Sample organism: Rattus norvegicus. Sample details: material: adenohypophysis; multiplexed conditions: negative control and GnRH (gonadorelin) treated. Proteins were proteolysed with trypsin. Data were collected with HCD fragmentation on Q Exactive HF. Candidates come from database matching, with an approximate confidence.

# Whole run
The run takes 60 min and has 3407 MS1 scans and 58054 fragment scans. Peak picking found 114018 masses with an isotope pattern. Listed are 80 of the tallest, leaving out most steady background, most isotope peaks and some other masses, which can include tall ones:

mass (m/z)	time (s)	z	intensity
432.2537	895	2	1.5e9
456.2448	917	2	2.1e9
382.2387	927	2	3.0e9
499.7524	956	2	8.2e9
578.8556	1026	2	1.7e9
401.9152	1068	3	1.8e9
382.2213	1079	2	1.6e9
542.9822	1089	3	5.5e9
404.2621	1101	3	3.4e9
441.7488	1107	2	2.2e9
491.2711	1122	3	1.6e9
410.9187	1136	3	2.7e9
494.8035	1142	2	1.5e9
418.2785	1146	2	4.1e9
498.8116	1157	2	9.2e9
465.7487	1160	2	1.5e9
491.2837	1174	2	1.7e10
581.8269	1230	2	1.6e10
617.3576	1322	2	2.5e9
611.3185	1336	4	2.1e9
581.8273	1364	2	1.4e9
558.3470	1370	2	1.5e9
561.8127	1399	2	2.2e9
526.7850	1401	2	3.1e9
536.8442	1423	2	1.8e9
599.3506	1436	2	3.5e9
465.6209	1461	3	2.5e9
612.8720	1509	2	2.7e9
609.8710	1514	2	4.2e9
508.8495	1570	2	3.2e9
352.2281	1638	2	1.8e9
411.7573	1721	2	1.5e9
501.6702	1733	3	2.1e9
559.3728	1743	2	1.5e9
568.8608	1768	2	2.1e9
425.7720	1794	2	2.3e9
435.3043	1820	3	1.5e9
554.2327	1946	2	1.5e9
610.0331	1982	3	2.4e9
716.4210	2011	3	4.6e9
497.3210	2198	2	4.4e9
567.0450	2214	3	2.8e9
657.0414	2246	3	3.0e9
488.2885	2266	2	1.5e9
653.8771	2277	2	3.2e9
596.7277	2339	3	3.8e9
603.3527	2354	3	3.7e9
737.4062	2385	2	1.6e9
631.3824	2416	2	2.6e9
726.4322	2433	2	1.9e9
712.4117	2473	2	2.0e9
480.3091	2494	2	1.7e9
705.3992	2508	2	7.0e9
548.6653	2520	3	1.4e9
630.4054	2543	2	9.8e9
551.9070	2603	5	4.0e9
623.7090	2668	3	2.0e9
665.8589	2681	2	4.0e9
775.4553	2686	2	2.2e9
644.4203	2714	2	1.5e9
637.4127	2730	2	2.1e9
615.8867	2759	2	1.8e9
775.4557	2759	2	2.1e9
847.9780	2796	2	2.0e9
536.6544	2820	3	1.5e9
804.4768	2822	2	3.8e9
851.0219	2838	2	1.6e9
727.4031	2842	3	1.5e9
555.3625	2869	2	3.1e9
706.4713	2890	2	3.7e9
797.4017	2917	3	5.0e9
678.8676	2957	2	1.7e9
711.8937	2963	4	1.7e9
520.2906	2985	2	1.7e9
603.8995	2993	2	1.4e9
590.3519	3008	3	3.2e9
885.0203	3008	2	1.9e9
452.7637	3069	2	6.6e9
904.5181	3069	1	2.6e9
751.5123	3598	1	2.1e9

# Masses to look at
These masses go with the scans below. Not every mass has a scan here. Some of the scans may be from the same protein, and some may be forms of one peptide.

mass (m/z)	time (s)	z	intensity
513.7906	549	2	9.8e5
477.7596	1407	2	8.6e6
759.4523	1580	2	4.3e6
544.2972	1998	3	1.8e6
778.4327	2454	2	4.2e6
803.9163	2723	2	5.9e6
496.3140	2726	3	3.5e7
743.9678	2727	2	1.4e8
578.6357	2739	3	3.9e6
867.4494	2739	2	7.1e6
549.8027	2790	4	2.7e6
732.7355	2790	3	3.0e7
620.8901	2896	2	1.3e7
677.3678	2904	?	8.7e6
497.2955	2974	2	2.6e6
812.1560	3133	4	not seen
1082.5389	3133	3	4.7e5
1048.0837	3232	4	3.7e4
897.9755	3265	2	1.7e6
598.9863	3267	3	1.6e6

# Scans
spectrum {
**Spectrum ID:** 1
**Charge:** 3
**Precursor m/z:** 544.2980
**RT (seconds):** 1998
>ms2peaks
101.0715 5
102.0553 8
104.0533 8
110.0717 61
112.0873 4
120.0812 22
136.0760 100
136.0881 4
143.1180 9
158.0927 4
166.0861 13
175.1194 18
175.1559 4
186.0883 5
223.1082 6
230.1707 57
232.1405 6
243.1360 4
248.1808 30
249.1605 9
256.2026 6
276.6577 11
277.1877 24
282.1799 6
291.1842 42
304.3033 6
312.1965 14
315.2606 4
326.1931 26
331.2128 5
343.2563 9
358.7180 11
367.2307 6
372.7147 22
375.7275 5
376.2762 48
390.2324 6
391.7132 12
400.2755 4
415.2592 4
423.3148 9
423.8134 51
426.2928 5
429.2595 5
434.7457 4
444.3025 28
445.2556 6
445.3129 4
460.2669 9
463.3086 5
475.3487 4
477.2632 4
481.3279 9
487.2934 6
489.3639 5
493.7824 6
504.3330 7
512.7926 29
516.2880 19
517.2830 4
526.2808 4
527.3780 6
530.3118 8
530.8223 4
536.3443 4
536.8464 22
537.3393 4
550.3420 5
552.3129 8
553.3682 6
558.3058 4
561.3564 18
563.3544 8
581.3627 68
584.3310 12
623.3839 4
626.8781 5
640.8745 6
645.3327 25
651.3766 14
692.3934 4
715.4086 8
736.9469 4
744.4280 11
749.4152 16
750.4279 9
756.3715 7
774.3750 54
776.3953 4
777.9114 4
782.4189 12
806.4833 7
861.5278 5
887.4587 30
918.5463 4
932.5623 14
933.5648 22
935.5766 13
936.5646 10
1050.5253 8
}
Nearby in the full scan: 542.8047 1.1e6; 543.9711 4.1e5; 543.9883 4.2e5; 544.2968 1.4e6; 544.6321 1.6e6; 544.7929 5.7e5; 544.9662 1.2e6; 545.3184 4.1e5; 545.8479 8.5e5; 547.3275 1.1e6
Best candidate: (tmt)-LTHYIEEANVGR (confident)
From: DDB1- and CUL4-associated factor 10 (Dcaf10, D4A8G6)
Interpreted peaks: [(136.08, "imm(Y)"), (581.36, "b3"), (110.07, "imm(H)"), (230.17, "intact tag"), (774.38, "y7"), (291.18, "b3^2"), (887.46, "y8"), (444.30, "b2"), (645.33, "y6"), (372.71, "b4^2"), (516.29, "y5"), (175.12, "y1"), (744.43, "b4"), (343.26, "b1"), (563.35, "b3-H2O"), (1050.53, "y9"), (102.06, "imm(E)"), (756.37, "y7-H2O"), (553.37, "a3"), (445.26, "y4"), (232.14, "y2"), (493.78, "b6^2"), (282.18, "b3-H2O^2"), (186.09, "AN internal"), (429.26, "b5^2"), (426.29, "b2-H2O"), (331.21, "y3"), (158.09, "y1-NH3"), (558.31, "b7^2"), (315.26, "a1"), (243.14, "IE internal"), (112.09, "imm(R-NH3)")]

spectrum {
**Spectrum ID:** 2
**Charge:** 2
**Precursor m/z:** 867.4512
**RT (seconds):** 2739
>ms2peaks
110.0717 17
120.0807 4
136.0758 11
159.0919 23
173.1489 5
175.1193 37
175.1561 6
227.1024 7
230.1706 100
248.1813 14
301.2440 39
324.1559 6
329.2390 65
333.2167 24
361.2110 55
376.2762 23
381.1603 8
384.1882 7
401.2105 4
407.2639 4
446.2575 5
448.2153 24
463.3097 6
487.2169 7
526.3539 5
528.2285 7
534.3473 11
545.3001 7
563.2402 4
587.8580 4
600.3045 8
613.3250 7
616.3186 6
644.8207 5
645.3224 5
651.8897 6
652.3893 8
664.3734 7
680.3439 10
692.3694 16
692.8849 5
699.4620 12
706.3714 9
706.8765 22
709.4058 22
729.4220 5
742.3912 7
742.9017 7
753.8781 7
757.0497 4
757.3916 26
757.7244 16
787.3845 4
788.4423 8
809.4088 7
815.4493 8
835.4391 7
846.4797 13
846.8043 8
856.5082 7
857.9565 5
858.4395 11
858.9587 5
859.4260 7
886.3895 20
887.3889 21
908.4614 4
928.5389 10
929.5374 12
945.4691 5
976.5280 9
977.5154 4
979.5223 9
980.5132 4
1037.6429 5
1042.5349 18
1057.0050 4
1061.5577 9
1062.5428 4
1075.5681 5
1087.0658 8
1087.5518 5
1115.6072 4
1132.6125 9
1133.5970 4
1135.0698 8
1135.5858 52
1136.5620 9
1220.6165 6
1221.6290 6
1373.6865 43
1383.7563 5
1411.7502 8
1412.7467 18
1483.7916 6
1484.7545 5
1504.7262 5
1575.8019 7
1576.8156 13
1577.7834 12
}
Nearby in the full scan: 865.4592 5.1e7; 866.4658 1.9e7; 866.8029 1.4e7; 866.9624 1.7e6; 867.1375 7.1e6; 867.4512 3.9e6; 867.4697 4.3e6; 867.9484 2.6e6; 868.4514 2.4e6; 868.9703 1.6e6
Best candidate: (tmt)-MPSFPPNYGLPER (confident)
From: NADH dehydrogenase [ubiquinone] 1 beta subcomplex subunit 7 (Ndufb7, D3ZLT1)
Interpreted peaks: [(230.17, "intact tag"), (361.21, "b1"), (1373.69, "y12"), (175.12, "y1"), (333.22, "a1"), (1042.53, "y9"), (1412.75, "b11-H2O"), (692.37, "b4"), (136.08, "imm(Y)"), (858.44, "prec-H2O^2"), (545.30, "b3"), (384.19, "y3-NH3"), (664.37, "a4"), (1221.63, "b9 isotope"), (1220.62, "b9"), (945.47, "y8"), (120.08, "imm(F)"), (401.21, "y3")]
Probably mixed in: (tmt)-VPPEYLWAPAK(tmt)PPEDASDR/3 at m/z 866.14, with y4 448.22, y5 563.24, b4 652.39, b5 815.45, y8 886.39, b6 928.54

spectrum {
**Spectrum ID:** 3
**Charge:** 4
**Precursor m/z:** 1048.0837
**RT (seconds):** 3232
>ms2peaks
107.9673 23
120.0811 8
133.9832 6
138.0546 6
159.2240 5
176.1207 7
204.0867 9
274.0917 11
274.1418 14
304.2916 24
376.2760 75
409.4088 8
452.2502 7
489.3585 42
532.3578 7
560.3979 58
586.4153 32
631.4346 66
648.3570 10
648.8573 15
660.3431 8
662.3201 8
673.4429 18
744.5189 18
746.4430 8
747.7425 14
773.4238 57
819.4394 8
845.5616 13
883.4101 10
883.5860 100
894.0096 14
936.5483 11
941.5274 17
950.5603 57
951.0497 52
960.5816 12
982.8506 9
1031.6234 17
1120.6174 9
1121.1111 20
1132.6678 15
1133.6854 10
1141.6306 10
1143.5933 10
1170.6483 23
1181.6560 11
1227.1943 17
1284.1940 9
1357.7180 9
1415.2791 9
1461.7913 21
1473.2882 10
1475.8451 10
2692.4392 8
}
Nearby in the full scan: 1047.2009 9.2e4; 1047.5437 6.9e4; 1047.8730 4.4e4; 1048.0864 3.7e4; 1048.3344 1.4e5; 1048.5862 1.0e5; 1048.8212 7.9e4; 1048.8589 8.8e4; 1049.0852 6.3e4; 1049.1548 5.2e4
Best candidate: (tmt)-K(tmt)K(tmt)EPVGEDESIPEDVLNFDDLTADTLAALK(tmt) (confident)
From: Serine--tRNA ligase, cytoplasmic (Sars1, Q6P799)
Interpreted peaks: [(376.28, "y1"), (631.43, "y4"), (560.40, "y3"), (950.56, "b11^2"), (489.36, "y2"), (1170.65, "b15^2"), (1121.11, "b14^2"), (744.52, "y5"), (1031.62, "y8"), (1227.19, "b16^2"), (1132.67, "y9"), (894.01, "b10^2"), (747.74, "b14^3"), (845.56, "y6"), (960.58, "y7"), (1284.19, "b17^2"), (1415.28, "b19^2"), (120.08, "imm(F)")]

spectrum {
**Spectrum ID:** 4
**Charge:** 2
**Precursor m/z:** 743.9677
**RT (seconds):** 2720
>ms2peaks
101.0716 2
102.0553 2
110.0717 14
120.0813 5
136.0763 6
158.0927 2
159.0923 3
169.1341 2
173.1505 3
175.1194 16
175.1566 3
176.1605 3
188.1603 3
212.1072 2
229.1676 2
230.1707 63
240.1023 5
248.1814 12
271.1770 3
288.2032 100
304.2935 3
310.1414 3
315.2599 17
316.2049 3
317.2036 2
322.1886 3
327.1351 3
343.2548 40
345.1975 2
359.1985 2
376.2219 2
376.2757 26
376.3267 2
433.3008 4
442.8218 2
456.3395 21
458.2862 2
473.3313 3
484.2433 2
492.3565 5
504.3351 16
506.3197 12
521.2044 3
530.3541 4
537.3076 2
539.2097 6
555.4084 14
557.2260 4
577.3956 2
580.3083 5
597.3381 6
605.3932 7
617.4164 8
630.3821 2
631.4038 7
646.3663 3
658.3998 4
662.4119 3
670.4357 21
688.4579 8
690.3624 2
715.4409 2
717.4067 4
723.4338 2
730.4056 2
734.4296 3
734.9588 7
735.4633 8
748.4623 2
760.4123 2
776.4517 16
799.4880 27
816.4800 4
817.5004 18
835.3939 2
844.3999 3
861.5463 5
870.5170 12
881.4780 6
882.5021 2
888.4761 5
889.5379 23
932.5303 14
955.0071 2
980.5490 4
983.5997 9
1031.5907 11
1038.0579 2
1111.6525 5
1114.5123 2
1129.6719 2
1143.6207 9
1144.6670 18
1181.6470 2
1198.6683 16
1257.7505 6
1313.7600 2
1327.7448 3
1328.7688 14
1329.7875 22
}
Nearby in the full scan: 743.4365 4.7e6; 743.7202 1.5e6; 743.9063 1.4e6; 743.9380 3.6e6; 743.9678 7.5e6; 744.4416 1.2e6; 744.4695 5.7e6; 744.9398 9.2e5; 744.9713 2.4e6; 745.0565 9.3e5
Best candidate: (tmt)-LLVDEAIQK(tmt) (confident)
From: Serine--tRNA ligase, cytoplasmic (Sars1, Q6P799)
Interpreted peaks: [(230.17, "intact tag"), (343.25, "b1"), (376.28, "y1"), (670.44, "b4"), (456.34, "b2"), (817.50, "y5"), (315.26, "a1"), (504.34, "y2"), (932.53, "y6"), (555.41, "b3"), (870.52, "b6"), (1031.59, "y7"), (983.60, "b7"), (688.46, "y4"), (617.42, "y3"), (735.46, "prec-H2O^2 isotope"), (734.96, "prec-H2O^2"), (1111.65, "b8"), (101.07, "imm(Q)"), (102.06, "imm(E)")]
Probably mixed in: (tmt)-IYVGNLPPDIR/2 at m/z 743.44, with y1 175.12, y2 288.20, b2 506.32, y5 597.34, b4 662.41, b5 776.45, b6 889.54, y9 980.55, y10 1143.62, b9 1198.67

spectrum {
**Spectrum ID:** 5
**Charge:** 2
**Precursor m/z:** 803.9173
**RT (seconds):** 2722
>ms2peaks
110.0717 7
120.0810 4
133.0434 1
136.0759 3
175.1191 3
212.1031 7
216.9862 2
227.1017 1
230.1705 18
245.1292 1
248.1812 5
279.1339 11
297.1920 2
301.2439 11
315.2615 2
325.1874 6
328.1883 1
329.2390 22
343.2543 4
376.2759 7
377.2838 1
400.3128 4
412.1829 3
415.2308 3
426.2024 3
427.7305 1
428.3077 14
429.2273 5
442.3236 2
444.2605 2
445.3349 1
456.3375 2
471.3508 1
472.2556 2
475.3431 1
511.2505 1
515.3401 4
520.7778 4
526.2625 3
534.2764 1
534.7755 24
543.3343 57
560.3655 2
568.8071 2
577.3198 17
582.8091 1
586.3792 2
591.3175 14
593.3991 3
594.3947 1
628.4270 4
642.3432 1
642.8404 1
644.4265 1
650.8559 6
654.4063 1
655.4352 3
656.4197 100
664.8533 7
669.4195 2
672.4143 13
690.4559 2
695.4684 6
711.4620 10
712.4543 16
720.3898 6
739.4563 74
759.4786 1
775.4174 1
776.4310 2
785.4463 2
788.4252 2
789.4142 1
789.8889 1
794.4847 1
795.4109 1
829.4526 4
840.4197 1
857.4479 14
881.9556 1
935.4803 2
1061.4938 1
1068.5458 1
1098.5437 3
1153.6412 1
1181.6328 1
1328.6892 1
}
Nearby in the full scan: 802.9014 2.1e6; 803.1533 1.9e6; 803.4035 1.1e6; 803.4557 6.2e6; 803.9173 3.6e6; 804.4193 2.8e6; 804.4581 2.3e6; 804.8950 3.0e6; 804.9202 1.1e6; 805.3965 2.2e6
Best candidate: (tmt)-FQTNHPNIFPY (fairly confident)
From: 4'-phosphopantetheine phosphatase (Pank4, Q923S8)
Interpreted peaks: [(534.78, "b7^2"), (230.17, "intact tag"), (591.32, "b8^2"), (857.45, "b5"), (279.13, "y2"), (664.85, "b9^2"), (110.07, "imm(H)"), (720.39, "b4"), (429.23, "b5^2"), (120.08, "imm(F)"), (829.45, "a5"), (526.26, "b7-NH3^2"), (426.20, "y3"), (136.08, "imm(Y)"), (1068.55, "b7"), (1181.63, "b8"), (582.81, "b8-NH3^2"), (1328.69, "b9"), (840.42, "b5-NH3")]

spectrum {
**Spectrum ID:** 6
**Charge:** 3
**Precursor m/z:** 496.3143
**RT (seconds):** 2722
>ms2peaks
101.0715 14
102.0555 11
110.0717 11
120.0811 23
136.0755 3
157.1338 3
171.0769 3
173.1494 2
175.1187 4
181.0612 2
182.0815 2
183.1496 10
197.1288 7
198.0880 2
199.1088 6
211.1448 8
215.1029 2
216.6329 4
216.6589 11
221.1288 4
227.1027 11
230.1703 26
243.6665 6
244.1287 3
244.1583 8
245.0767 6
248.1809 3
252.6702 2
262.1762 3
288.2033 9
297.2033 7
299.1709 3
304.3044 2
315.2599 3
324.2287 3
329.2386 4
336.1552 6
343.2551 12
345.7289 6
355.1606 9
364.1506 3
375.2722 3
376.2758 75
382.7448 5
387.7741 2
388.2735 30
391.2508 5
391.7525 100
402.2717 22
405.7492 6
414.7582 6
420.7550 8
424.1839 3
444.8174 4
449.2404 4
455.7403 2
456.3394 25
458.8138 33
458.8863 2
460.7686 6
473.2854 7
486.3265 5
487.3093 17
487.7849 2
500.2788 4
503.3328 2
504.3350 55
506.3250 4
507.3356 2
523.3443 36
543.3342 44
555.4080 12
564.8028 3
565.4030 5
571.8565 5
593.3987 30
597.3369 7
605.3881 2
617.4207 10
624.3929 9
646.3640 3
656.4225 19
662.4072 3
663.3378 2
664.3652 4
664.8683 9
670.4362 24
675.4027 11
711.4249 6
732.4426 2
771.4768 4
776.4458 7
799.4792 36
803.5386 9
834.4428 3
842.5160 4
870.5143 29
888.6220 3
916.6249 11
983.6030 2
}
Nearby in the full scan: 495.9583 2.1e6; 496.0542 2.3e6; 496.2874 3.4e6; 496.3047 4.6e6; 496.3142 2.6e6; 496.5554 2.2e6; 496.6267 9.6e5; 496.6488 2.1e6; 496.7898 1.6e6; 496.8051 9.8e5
The same neutral mass as scan 4, at another charge and at about the same time. The peaks in common include that scan's b2, b3, b4, b6, b7, y1, y2 and y3.
Best candidate: (tmt)-LLVDEAIQK(tmt) (confident)
From: Serine--tRNA ligase, cytoplasmic (Sars1, Q6P799)
Interpreted peaks: [(376.28, "y1"), (504.34, "y2"), (799.48, "b5"), (870.51, "b6"), (230.17, "intact tag"), (456.34, "b2"), (670.44, "b4"), (487.31, "y2-NH3"), (101.07, "imm(Q)"), (343.26, "b1"), (555.41, "b3"), (102.06, "imm(E)"), (617.42, "y3"), (244.16, "y2-NH3^2"), (486.33, "y2-H2O"), (842.52, "a6"), (315.26, "a1"), (252.67, "y2^2"), (983.60, "b7")]
Probably mixed in: (tmt)-LLHPIIPEQSTFK(tmt)/4 at m/z 496.05, with y2 523.34, b3 593.40, y3 624.39, y4 711.42, b5 803.54, b6 916.62

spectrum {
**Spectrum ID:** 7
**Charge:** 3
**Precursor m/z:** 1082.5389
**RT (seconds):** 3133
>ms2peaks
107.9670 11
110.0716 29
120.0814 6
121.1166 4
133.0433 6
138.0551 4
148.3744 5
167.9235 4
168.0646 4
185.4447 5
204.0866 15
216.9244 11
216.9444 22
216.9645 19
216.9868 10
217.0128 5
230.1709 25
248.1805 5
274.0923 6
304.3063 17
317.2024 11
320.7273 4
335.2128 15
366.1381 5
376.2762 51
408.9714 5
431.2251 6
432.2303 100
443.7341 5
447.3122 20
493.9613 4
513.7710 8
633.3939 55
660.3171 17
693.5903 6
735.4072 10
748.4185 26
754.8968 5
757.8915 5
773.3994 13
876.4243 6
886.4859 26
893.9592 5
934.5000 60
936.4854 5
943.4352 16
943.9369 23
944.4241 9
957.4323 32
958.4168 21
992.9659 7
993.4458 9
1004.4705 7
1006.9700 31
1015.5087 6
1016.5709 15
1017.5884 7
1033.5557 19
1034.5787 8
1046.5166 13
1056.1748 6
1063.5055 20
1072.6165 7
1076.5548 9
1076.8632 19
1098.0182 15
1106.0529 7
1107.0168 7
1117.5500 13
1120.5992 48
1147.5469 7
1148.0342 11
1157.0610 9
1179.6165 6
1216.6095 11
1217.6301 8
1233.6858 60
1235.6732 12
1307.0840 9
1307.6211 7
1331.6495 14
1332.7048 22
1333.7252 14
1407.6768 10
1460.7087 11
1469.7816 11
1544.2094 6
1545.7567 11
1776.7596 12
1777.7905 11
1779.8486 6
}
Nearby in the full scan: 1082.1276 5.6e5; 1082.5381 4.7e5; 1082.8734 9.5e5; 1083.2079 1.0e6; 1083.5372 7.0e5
Best candidate: (tmt)-SN(deam)GGNLLC(cam)AVDESNDHVLSVWDWAK(tmt) (fairly confident)
From: Echinoderm microtubule-associated protein-like 2 (Eml2, Q6P6T4)
Interpreted peaks: [(432.23, "b2"), (1233.69, "y8"), (934.50, "y5"), (633.39, "y3"), (376.28, "y1"), (1120.60, "y7"), (957.43, "b16^2"), (1006.97, "b17^2"), (110.07, "imm(H)"), (748.42, "y4"), (886.49, "b7"), (230.17, "intact tag"), (1063.51, "b18^2"), (447.31, "y2"), (1076.86, "prec-NH3^3"), (1033.56, "y6"), (660.32, "b5"), (1098.02, "b19-H2O^2"), (1331.65, "b11"), (1117.55, "b9"), (773.40, "b6"), (1046.52, "b8"), (317.20, "b1"), (1460.71, "b12"), (1148.03, "b20-NH3^2"), (1216.61, "b10"), (1407.68, "y23^2"), (735.41, "y10^2"), (1107.02, "b19^2"), (1147.55, "b20-H2O^2"), (133.04, "imm(C(cam))"), (1015.51, "y15^2")]

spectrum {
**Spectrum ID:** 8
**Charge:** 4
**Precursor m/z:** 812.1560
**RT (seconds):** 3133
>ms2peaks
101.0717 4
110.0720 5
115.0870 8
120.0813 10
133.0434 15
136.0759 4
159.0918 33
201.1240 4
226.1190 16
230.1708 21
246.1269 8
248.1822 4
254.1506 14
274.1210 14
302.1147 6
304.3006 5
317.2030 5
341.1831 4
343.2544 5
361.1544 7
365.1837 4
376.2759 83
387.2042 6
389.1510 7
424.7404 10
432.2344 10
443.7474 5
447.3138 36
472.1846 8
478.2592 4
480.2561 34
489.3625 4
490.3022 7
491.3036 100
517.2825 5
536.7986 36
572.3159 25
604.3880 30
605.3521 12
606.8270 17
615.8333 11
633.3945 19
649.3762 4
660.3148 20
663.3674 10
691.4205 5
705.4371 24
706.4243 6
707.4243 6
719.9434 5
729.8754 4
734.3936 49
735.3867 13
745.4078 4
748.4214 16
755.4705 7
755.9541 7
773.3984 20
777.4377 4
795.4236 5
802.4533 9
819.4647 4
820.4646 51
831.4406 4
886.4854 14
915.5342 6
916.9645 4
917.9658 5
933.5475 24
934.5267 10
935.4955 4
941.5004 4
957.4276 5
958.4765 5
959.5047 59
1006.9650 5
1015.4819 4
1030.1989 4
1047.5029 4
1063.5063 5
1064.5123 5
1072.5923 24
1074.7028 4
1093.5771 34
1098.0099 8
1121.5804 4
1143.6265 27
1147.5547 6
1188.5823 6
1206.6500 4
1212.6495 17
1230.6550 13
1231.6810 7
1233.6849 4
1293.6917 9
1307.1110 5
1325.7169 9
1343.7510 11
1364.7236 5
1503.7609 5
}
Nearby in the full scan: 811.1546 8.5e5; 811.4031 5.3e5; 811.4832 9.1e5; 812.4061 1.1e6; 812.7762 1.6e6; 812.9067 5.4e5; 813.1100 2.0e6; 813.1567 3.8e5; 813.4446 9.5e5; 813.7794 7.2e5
The same neutral mass as scan 7, in a different charge state and at about the same time. Shared peaks include that scan's b16^2, b17^2, b18^2, y1, y2, y3, y4 and y8.
Best candidate: (tmt)-SN(deam)GGNLLC(cam)AVDESNDHVLSVWDWAK(tmt) (fairly confident)
From: Echinoderm microtubule-associated protein-like 2 (Eml2, Q6P6T4)
Interpreted peaks: [(376.28, "y1"), (447.31, "y2"), (159.09, "imm(W)"), (230.17, "intact tag"), (773.40, "b6"), (660.31, "b5"), (633.39, "y3"), (748.42, "y4"), (133.04, "imm(C(cam))"), (886.49, "b7"), (432.23, "b2"), (1098.01, "b19-H2O^2"), (1147.55, "b20-H2O^2"), (387.20, "LLC(cam) internal"), (1006.97, "b17^2"), (517.28, "y6^2"), (1063.51, "b18^2"), (1307.11, "b22^2"), (957.43, "b16^2"), (110.07, "imm(H)"), (317.20, "b1"), (745.41, "a6"), (1233.68, "y8")]

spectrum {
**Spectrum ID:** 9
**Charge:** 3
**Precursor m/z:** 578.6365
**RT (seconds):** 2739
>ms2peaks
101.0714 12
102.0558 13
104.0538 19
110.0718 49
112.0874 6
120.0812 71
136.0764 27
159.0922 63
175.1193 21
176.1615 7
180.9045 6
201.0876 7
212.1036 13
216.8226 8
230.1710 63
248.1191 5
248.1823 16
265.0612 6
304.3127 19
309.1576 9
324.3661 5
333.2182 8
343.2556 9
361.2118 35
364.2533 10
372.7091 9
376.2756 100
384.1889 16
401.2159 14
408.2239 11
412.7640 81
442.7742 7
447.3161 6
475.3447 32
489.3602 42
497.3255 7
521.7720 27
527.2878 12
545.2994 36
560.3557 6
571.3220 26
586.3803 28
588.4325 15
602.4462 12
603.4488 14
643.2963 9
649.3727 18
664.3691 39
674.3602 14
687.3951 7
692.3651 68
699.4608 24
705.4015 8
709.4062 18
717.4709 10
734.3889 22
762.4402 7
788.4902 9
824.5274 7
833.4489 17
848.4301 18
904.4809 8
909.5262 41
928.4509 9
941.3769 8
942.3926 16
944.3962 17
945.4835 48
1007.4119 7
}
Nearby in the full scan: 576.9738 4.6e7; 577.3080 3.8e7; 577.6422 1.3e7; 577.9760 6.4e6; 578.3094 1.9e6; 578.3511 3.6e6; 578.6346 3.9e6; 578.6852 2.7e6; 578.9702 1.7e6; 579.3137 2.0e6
The same neutral mass as scan 2, at another charge and at about the same time. Recurring here: scan 2's b1, b3, b4, y1, y3 and y8.
Best candidate: (tmt)-MPSFPPNYGLPER (confident)
From: NADH dehydrogenase [ubiquinone] 1 beta subcomplex subunit 7 (Ndufb7, D3ZLT1)
Interpreted peaks: [(120.08, "imm(F)"), (692.37, "b4"), (230.17, "intact tag"), (945.48, "y8"), (664.37, "a4"), (545.30, "b3"), (361.21, "b1"), (136.08, "imm(Y)"), (521.77, "y9^2"), (571.32, "y5"), (734.39, "y6"), (175.12, "y1"), (104.05, "imm(M)"), (848.43, "y7"), (384.19, "y3-NH3"), (674.36, "b4-H2O"), (401.22, "y3"), (102.06, "imm(E)"), (527.29, "b3-H2O"), (309.16, "PPN internal"), (928.45, "y8-NH3"), (333.22, "a1"), (112.09, "imm(R-NH3)")]

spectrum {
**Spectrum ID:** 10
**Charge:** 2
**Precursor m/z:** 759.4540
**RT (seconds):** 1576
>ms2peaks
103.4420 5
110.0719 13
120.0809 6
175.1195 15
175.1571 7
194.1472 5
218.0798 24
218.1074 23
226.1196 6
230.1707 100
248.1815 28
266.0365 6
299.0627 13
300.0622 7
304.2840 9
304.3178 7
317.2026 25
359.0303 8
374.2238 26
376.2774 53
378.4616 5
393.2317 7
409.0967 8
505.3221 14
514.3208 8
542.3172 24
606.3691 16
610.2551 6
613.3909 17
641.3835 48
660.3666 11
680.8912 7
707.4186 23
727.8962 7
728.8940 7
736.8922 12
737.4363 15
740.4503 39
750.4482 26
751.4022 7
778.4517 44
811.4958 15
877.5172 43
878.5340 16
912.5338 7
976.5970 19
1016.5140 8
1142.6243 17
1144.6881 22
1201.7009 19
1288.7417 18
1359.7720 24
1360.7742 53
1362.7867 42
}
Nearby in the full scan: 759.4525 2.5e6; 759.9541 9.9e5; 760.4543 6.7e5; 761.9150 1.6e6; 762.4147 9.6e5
Best candidate: (tmt)-SGPAVVATTEK(tmt) (confident)
From: Ferrochelatase (Fech, A0A8I6GEM4)
Interpreted peaks: [(230.17, "intact tag"), (376.28, "y1"), (641.38, "b5"), (778.45, "y5"), (877.52, "y6"), (740.45, "b6"), (374.22, "b2"), (750.45, "prec-H2O^2"), (317.20, "b1"), (542.32, "b4"), (707.42, "y4"), (1144.69, "y9"), (1201.70, "y10"), (976.60, "y7"), (1142.62, "b10"), (613.39, "a5"), (606.37, "y3"), (811.50, "b7"), (505.32, "y2"), (514.32, "a4"), (912.53, "b8"), (226.12, "GPA internal")]

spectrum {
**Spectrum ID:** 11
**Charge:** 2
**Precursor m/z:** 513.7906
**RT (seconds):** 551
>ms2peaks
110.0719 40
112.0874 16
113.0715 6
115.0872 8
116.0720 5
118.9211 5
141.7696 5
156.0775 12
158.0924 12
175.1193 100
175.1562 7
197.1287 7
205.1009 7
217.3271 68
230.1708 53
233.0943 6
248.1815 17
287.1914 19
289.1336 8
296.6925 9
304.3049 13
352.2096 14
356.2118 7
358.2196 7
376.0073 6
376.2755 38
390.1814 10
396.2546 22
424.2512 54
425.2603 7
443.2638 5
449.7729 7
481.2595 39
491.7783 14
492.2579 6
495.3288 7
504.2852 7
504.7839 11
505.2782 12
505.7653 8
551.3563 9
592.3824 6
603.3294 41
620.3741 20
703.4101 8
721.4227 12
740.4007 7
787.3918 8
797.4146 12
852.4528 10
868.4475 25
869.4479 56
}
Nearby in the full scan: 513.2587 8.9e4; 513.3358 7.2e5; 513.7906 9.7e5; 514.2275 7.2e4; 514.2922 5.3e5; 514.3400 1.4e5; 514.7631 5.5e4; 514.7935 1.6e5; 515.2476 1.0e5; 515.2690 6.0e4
Best candidate: (tmt)-GHPVTMR (fairly confident)
From: 4'-phosphopantetheine phosphatase (Pank4, Q923S8)
Interpreted peaks: [(175.12, "y1"), (424.25, "b2"), (230.17, "intact tag"), (603.33, "y5"), (110.07, "imm(H)"), (396.25, "a2"), (620.37, "b4"), (287.19, "b1"), (112.09, "imm(R-NH3)"), (352.21, "b5-H2O^2"), (158.09, "y1-NH3"), (505.28, "prec-NH3^2"), (721.42, "b5"), (504.78, "prec-H2O^2"), (852.45, "b6"), (390.18, "y3-NH3"), (289.13, "y2-NH3"), (703.41, "b5-H2O"), (197.13, "PV internal"), (205.10, "TM-CO internal"), (233.09, "TM internal"), (592.38, "a4")]

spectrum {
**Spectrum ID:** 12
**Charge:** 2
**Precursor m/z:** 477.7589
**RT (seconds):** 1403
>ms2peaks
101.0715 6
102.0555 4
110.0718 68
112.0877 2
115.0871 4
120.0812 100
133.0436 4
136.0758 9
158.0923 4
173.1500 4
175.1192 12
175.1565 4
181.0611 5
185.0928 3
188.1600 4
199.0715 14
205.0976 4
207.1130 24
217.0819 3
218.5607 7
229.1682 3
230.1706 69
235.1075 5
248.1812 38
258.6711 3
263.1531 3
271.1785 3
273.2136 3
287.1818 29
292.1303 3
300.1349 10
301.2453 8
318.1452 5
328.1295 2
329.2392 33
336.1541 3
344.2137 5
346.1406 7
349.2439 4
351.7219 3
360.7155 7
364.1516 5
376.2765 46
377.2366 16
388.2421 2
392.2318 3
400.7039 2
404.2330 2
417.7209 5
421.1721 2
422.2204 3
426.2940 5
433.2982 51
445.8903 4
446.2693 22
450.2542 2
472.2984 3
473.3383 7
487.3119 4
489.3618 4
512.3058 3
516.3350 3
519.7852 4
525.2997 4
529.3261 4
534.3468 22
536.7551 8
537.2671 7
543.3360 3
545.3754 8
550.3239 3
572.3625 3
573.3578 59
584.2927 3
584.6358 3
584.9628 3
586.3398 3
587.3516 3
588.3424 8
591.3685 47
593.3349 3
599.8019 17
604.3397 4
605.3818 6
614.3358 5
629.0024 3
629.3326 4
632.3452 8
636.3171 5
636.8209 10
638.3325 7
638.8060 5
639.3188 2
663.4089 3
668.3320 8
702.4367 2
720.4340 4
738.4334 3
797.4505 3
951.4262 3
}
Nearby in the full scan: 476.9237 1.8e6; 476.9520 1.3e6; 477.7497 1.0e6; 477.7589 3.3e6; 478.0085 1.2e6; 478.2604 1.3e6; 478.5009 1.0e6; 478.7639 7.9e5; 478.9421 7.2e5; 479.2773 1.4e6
Best candidate: (ac)-SSFGTGK(tmt) (confident)
From: Echinoderm microtubule-associated protein-like 2 (Eml2, Q6P6T4)
Interpreted peaks: [(120.08, "imm(F)"), (230.17, "intact tag"), (573.36, "y4-H2O"), (433.30, "y2"), (591.37, "y4"), (376.28, "y1"), (287.18, "y4-H2O^2"), (207.11, "SF-CO internal"), (534.35, "y3"), (199.07, "b2-H2O"), (346.14, "b3-H2O"), (360.72, "y5-H2O^2"), (364.15, "b3"), (235.11, "SF internal"), (102.06, "a1"), (205.10, "FG internal"), (738.43, "y5"), (217.08, "b2"), (292.13, "SFG internal"), (336.15, "a3"), (516.34, "y3-H2O"), (421.17, "b4"), (404.23, "y6-H2O^2")]

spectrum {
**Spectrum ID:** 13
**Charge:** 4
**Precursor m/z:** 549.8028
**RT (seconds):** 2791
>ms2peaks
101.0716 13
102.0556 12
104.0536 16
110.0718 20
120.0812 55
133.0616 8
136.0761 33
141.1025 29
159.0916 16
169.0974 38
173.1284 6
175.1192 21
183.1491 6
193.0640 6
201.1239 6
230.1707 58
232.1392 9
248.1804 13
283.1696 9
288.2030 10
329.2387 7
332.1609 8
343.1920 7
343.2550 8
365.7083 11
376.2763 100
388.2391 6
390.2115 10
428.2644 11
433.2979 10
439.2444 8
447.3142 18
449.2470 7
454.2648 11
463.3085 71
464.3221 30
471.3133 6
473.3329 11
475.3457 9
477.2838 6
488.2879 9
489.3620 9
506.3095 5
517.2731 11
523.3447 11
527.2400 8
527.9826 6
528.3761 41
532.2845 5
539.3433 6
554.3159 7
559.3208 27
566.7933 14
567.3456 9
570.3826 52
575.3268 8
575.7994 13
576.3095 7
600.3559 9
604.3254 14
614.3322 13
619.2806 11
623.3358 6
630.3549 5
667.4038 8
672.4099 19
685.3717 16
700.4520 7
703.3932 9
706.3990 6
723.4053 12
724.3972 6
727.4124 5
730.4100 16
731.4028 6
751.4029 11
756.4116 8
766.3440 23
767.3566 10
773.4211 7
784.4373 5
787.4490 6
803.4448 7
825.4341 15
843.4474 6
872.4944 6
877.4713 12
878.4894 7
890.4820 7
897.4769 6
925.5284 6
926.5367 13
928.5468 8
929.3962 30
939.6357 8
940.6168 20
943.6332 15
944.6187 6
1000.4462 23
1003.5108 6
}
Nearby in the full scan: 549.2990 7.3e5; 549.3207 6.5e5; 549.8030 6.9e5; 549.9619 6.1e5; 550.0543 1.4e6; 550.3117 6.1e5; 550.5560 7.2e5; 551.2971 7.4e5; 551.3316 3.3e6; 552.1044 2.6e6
Best candidate: (tmt)-SHIYFWSLEGGNLSK(tmt) (confident)
From: Echinoderm microtubule-associated protein-like 2 (Eml2, Q6P6T4)
Interpreted peaks: [(376.28, "y1"), (463.31, "y2"), (230.17, "intact tag"), (120.08, "imm(F)"), (136.08, "imm(Y)"), (110.07, "imm(H)"), (730.41, "b4"), (159.09, "imm(W)"), (566.79, "b7-H2O^2"), (575.80, "b7^2"), (102.06, "imm(E)"), (877.47, "b5"), (365.71, "b4^2"), (454.26, "b2"), (567.35, "b3"), (439.24, "b5^2"), (623.34, "b8-H2O^2"), (787.45, "y6-NH3"), (532.28, "b6^2")]

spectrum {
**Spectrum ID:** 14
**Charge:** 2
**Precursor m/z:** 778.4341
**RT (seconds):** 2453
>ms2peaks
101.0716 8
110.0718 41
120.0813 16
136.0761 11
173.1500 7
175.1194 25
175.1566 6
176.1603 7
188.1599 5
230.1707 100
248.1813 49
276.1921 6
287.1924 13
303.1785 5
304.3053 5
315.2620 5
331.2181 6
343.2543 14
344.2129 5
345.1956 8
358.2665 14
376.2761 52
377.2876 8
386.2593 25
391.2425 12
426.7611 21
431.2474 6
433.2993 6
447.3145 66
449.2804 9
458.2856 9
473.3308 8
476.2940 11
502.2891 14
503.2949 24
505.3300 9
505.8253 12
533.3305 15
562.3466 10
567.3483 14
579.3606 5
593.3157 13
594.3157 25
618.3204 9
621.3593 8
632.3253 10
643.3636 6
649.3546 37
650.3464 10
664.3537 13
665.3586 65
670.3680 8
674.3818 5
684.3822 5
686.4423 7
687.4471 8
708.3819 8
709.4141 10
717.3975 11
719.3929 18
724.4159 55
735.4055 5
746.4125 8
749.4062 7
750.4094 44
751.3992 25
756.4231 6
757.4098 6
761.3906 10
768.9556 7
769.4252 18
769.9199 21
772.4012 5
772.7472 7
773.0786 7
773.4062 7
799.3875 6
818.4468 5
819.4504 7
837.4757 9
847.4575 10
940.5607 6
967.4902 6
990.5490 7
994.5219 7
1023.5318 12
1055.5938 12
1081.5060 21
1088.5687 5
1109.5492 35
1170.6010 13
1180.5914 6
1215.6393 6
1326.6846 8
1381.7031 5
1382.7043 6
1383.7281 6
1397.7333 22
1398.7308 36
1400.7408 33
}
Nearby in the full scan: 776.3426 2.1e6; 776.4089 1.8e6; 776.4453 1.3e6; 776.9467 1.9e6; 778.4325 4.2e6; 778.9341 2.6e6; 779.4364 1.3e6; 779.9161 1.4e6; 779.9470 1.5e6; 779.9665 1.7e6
Best candidate: (tmt)-GVFGEQFDAK(tmt) (confident)
From: Transcriptional regulating factor 1 (Trerf1, A0A0G2K2H9)
Interpreted peaks: [(230.17, "intact tag"), (447.31, "y2"), (376.28, "y1"), (1109.55, "b8"), (386.26, "b2"), (769.92, "prec-NH3^2"), (719.39, "b5"), (769.43, "prec-H2O^2"), (120.08, "imm(F)"), (533.33, "b3"), (358.27, "a2"), (1170.60, "y8"), (287.19, "b1"), (1023.53, "y7"), (562.35, "y3"), (847.46, "b6"), (709.41, "y4"), (505.33, "a3"), (837.48, "y5"), (101.07, "imm(Q)"), (819.45, "y5-H2O"), (994.52, "b7"), (1180.59, "b9")]

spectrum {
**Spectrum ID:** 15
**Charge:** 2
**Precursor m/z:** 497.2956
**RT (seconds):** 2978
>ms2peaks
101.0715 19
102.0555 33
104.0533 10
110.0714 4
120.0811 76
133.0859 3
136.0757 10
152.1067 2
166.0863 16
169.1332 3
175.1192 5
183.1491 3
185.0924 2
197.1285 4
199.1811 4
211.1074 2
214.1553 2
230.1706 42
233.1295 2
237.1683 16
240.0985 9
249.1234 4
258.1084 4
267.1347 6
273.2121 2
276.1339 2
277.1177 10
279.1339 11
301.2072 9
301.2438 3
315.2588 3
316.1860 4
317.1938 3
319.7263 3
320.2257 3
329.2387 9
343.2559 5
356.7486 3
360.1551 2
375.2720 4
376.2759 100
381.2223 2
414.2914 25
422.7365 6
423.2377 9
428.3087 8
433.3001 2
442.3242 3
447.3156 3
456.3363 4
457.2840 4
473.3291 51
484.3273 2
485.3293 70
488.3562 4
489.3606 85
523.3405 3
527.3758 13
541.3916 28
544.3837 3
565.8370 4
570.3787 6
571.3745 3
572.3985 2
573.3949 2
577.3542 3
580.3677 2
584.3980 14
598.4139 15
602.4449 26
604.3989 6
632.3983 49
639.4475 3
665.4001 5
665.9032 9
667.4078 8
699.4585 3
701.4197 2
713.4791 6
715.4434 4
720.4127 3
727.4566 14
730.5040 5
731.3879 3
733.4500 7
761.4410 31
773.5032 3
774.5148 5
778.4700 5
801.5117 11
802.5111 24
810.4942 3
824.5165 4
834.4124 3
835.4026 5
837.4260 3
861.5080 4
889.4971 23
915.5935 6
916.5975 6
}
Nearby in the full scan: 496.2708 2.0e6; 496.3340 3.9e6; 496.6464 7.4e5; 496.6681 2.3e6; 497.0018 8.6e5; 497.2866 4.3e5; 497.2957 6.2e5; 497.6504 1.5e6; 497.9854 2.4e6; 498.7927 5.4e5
Best candidate: (tmt)-LALAETF (leaning)
From: DNA repair protein RAD50 (Rad50, Q9JIL8), if the peptide is right
Interpreted peaks: [(120.08, "imm(F)"), (230.17, "intact tag"), (102.06, "imm(E)"), (414.29, "b2"), (166.09, "y1"), (598.41, "b4"), (727.46, "b5"), (527.38, "b3"), (267.13, "y2"), (343.26, "b1"), (249.12, "y2-H2O"), (699.46, "a5"), (810.49, "b6-H2O"), (315.26, "a1")]

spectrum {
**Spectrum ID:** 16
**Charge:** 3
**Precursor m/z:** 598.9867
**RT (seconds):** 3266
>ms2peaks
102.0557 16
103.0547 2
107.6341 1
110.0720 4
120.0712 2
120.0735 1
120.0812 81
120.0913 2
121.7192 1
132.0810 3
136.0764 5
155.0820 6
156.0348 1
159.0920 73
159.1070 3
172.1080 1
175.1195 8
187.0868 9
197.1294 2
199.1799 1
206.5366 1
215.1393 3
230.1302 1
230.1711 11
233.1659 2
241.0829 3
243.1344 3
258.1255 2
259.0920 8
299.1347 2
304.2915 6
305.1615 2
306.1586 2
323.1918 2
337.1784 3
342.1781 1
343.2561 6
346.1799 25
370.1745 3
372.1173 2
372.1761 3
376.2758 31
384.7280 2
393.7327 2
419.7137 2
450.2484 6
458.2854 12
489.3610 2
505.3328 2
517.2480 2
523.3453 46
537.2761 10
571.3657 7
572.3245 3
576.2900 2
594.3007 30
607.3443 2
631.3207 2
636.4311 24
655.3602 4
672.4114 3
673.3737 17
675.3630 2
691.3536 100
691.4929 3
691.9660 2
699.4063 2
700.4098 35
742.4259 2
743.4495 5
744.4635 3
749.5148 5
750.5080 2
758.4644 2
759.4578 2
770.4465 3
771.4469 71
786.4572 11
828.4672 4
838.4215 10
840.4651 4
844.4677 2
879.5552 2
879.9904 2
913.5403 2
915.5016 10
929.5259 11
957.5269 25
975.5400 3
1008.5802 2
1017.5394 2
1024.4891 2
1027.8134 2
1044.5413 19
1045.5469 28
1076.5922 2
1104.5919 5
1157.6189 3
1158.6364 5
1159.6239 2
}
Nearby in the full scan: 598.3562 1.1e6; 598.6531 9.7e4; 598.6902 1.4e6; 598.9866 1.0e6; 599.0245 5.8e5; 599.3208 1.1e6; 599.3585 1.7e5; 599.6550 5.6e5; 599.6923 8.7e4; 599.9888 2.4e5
Best candidate: (tmt)-LDLEAWFPGSGAFR (confident)
From: Serine--tRNA ligase, cytoplasmic (Sars1, Q6P799)
Interpreted peaks: [(691.35, "y7"), (120.08, "imm(F)"), (159.09, "imm(W)"), (771.45, "b5"), (700.41, "b4"), (594.30, "y6"), (346.18, "y7^2"), (957.53, "b6"), (102.06, "imm(E)"), (458.29, "b2"), (929.53, "a6"), (230.17, "intact tag"), (838.42, "y8"), (537.28, "y5"), (175.12, "y1"), (571.37, "b3"), (343.26, "b1"), (155.08, "PG internal"), (450.25, "y4"), (1104.59, "b7"), (743.45, "a5"), (215.14, "LE-CO internal"), (337.18, "y7-H2O^2"), (672.41, "a4"), (243.13, "LE internal"), (370.17, "PGSGA internal"), (258.13, "AW internal"), (576.29, "y6-H2O"), (305.16, "y2-NH3"), (419.71, "y8^2"), (299.13, "PGSG internal"), (230.13, "AW-CO internal")]

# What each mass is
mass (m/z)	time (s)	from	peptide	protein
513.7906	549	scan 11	(tmt)-GHPVTMR	Pank4
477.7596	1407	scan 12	(ac)-SSFGTGK(tmt)	Eml2
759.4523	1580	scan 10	(tmt)-SGPAVVATTEK(tmt)	Fech
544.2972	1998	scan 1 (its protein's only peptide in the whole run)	(tmt)-LTHYIEEANVGR	Dcaf10 (rests on one peptide)
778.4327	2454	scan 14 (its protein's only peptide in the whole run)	(tmt)-GVFGEQFDAK(tmt)	Trerf1 (rests on one peptide)
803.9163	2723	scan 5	(tmt)-FQTNHPNIFPY	Pank4
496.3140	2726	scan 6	(tmt)-LLVDEAIQK(tmt)	Sars1
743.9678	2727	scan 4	(tmt)-LLVDEAIQK(tmt)	Sars1
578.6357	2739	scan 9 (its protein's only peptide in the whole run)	(tmt)-MPSFPPNYGLPER	Ndufb7 (rests on one peptide)
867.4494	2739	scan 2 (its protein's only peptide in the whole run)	(tmt)-MPSFPPNYGLPER	Ndufb7 (rests on one peptide)
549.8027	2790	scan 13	(tmt)-SHIYFWSLEGGNLSK(tmt)	Eml2
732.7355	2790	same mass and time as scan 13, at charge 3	(tmt)-SHIYFWSLEGGNLSK(tmt)	Eml2
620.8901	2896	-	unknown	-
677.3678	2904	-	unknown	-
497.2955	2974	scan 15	(tmt)-LALAETF (uncertain)	Rad50, if the peptide is right
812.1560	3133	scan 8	(tmt)-SN(deam)GGNLLC(cam)AVDESNDHVLSVWDWAK(tmt)	Eml2
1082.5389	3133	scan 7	(tmt)-SN(deam)GGNLLC(cam)AVDESNDHVLSVWDWAK(tmt)	Eml2
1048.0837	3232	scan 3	(tmt)-K(tmt)K(tmt)EPVGEDESIPEDVLNFDDLTADTLAALK(tmt)	Sars1
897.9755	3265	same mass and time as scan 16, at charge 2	(tmt)-LDLEAWFPGSGAFR	Sars1
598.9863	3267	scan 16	(tmt)-LDLEAWFPGSGAFR	Sars1

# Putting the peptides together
- Scans 3, 4, 6 and 16: 3 peptides of Serine--tRNA ligase, cytoplasmic (Sars1, Q6P799). These scans cover residues 70-99, 108-116 and 377-390 of its 512 residues.
- Scans 5 and 11: 2 peptides of 4'-phosphopantetheine phosphatase (Pank4, Q923S8). These scans cover residues 179-189 and 328-334 of its 773 residues.
- Scans 7, 8, 12 and 13: 3 peptides of Echinoderm microtubule-associated protein-like 2 (Eml2, Q6P6T4). These scans cover residues 2-8, 170-194 and 227-241 of its 649 residues.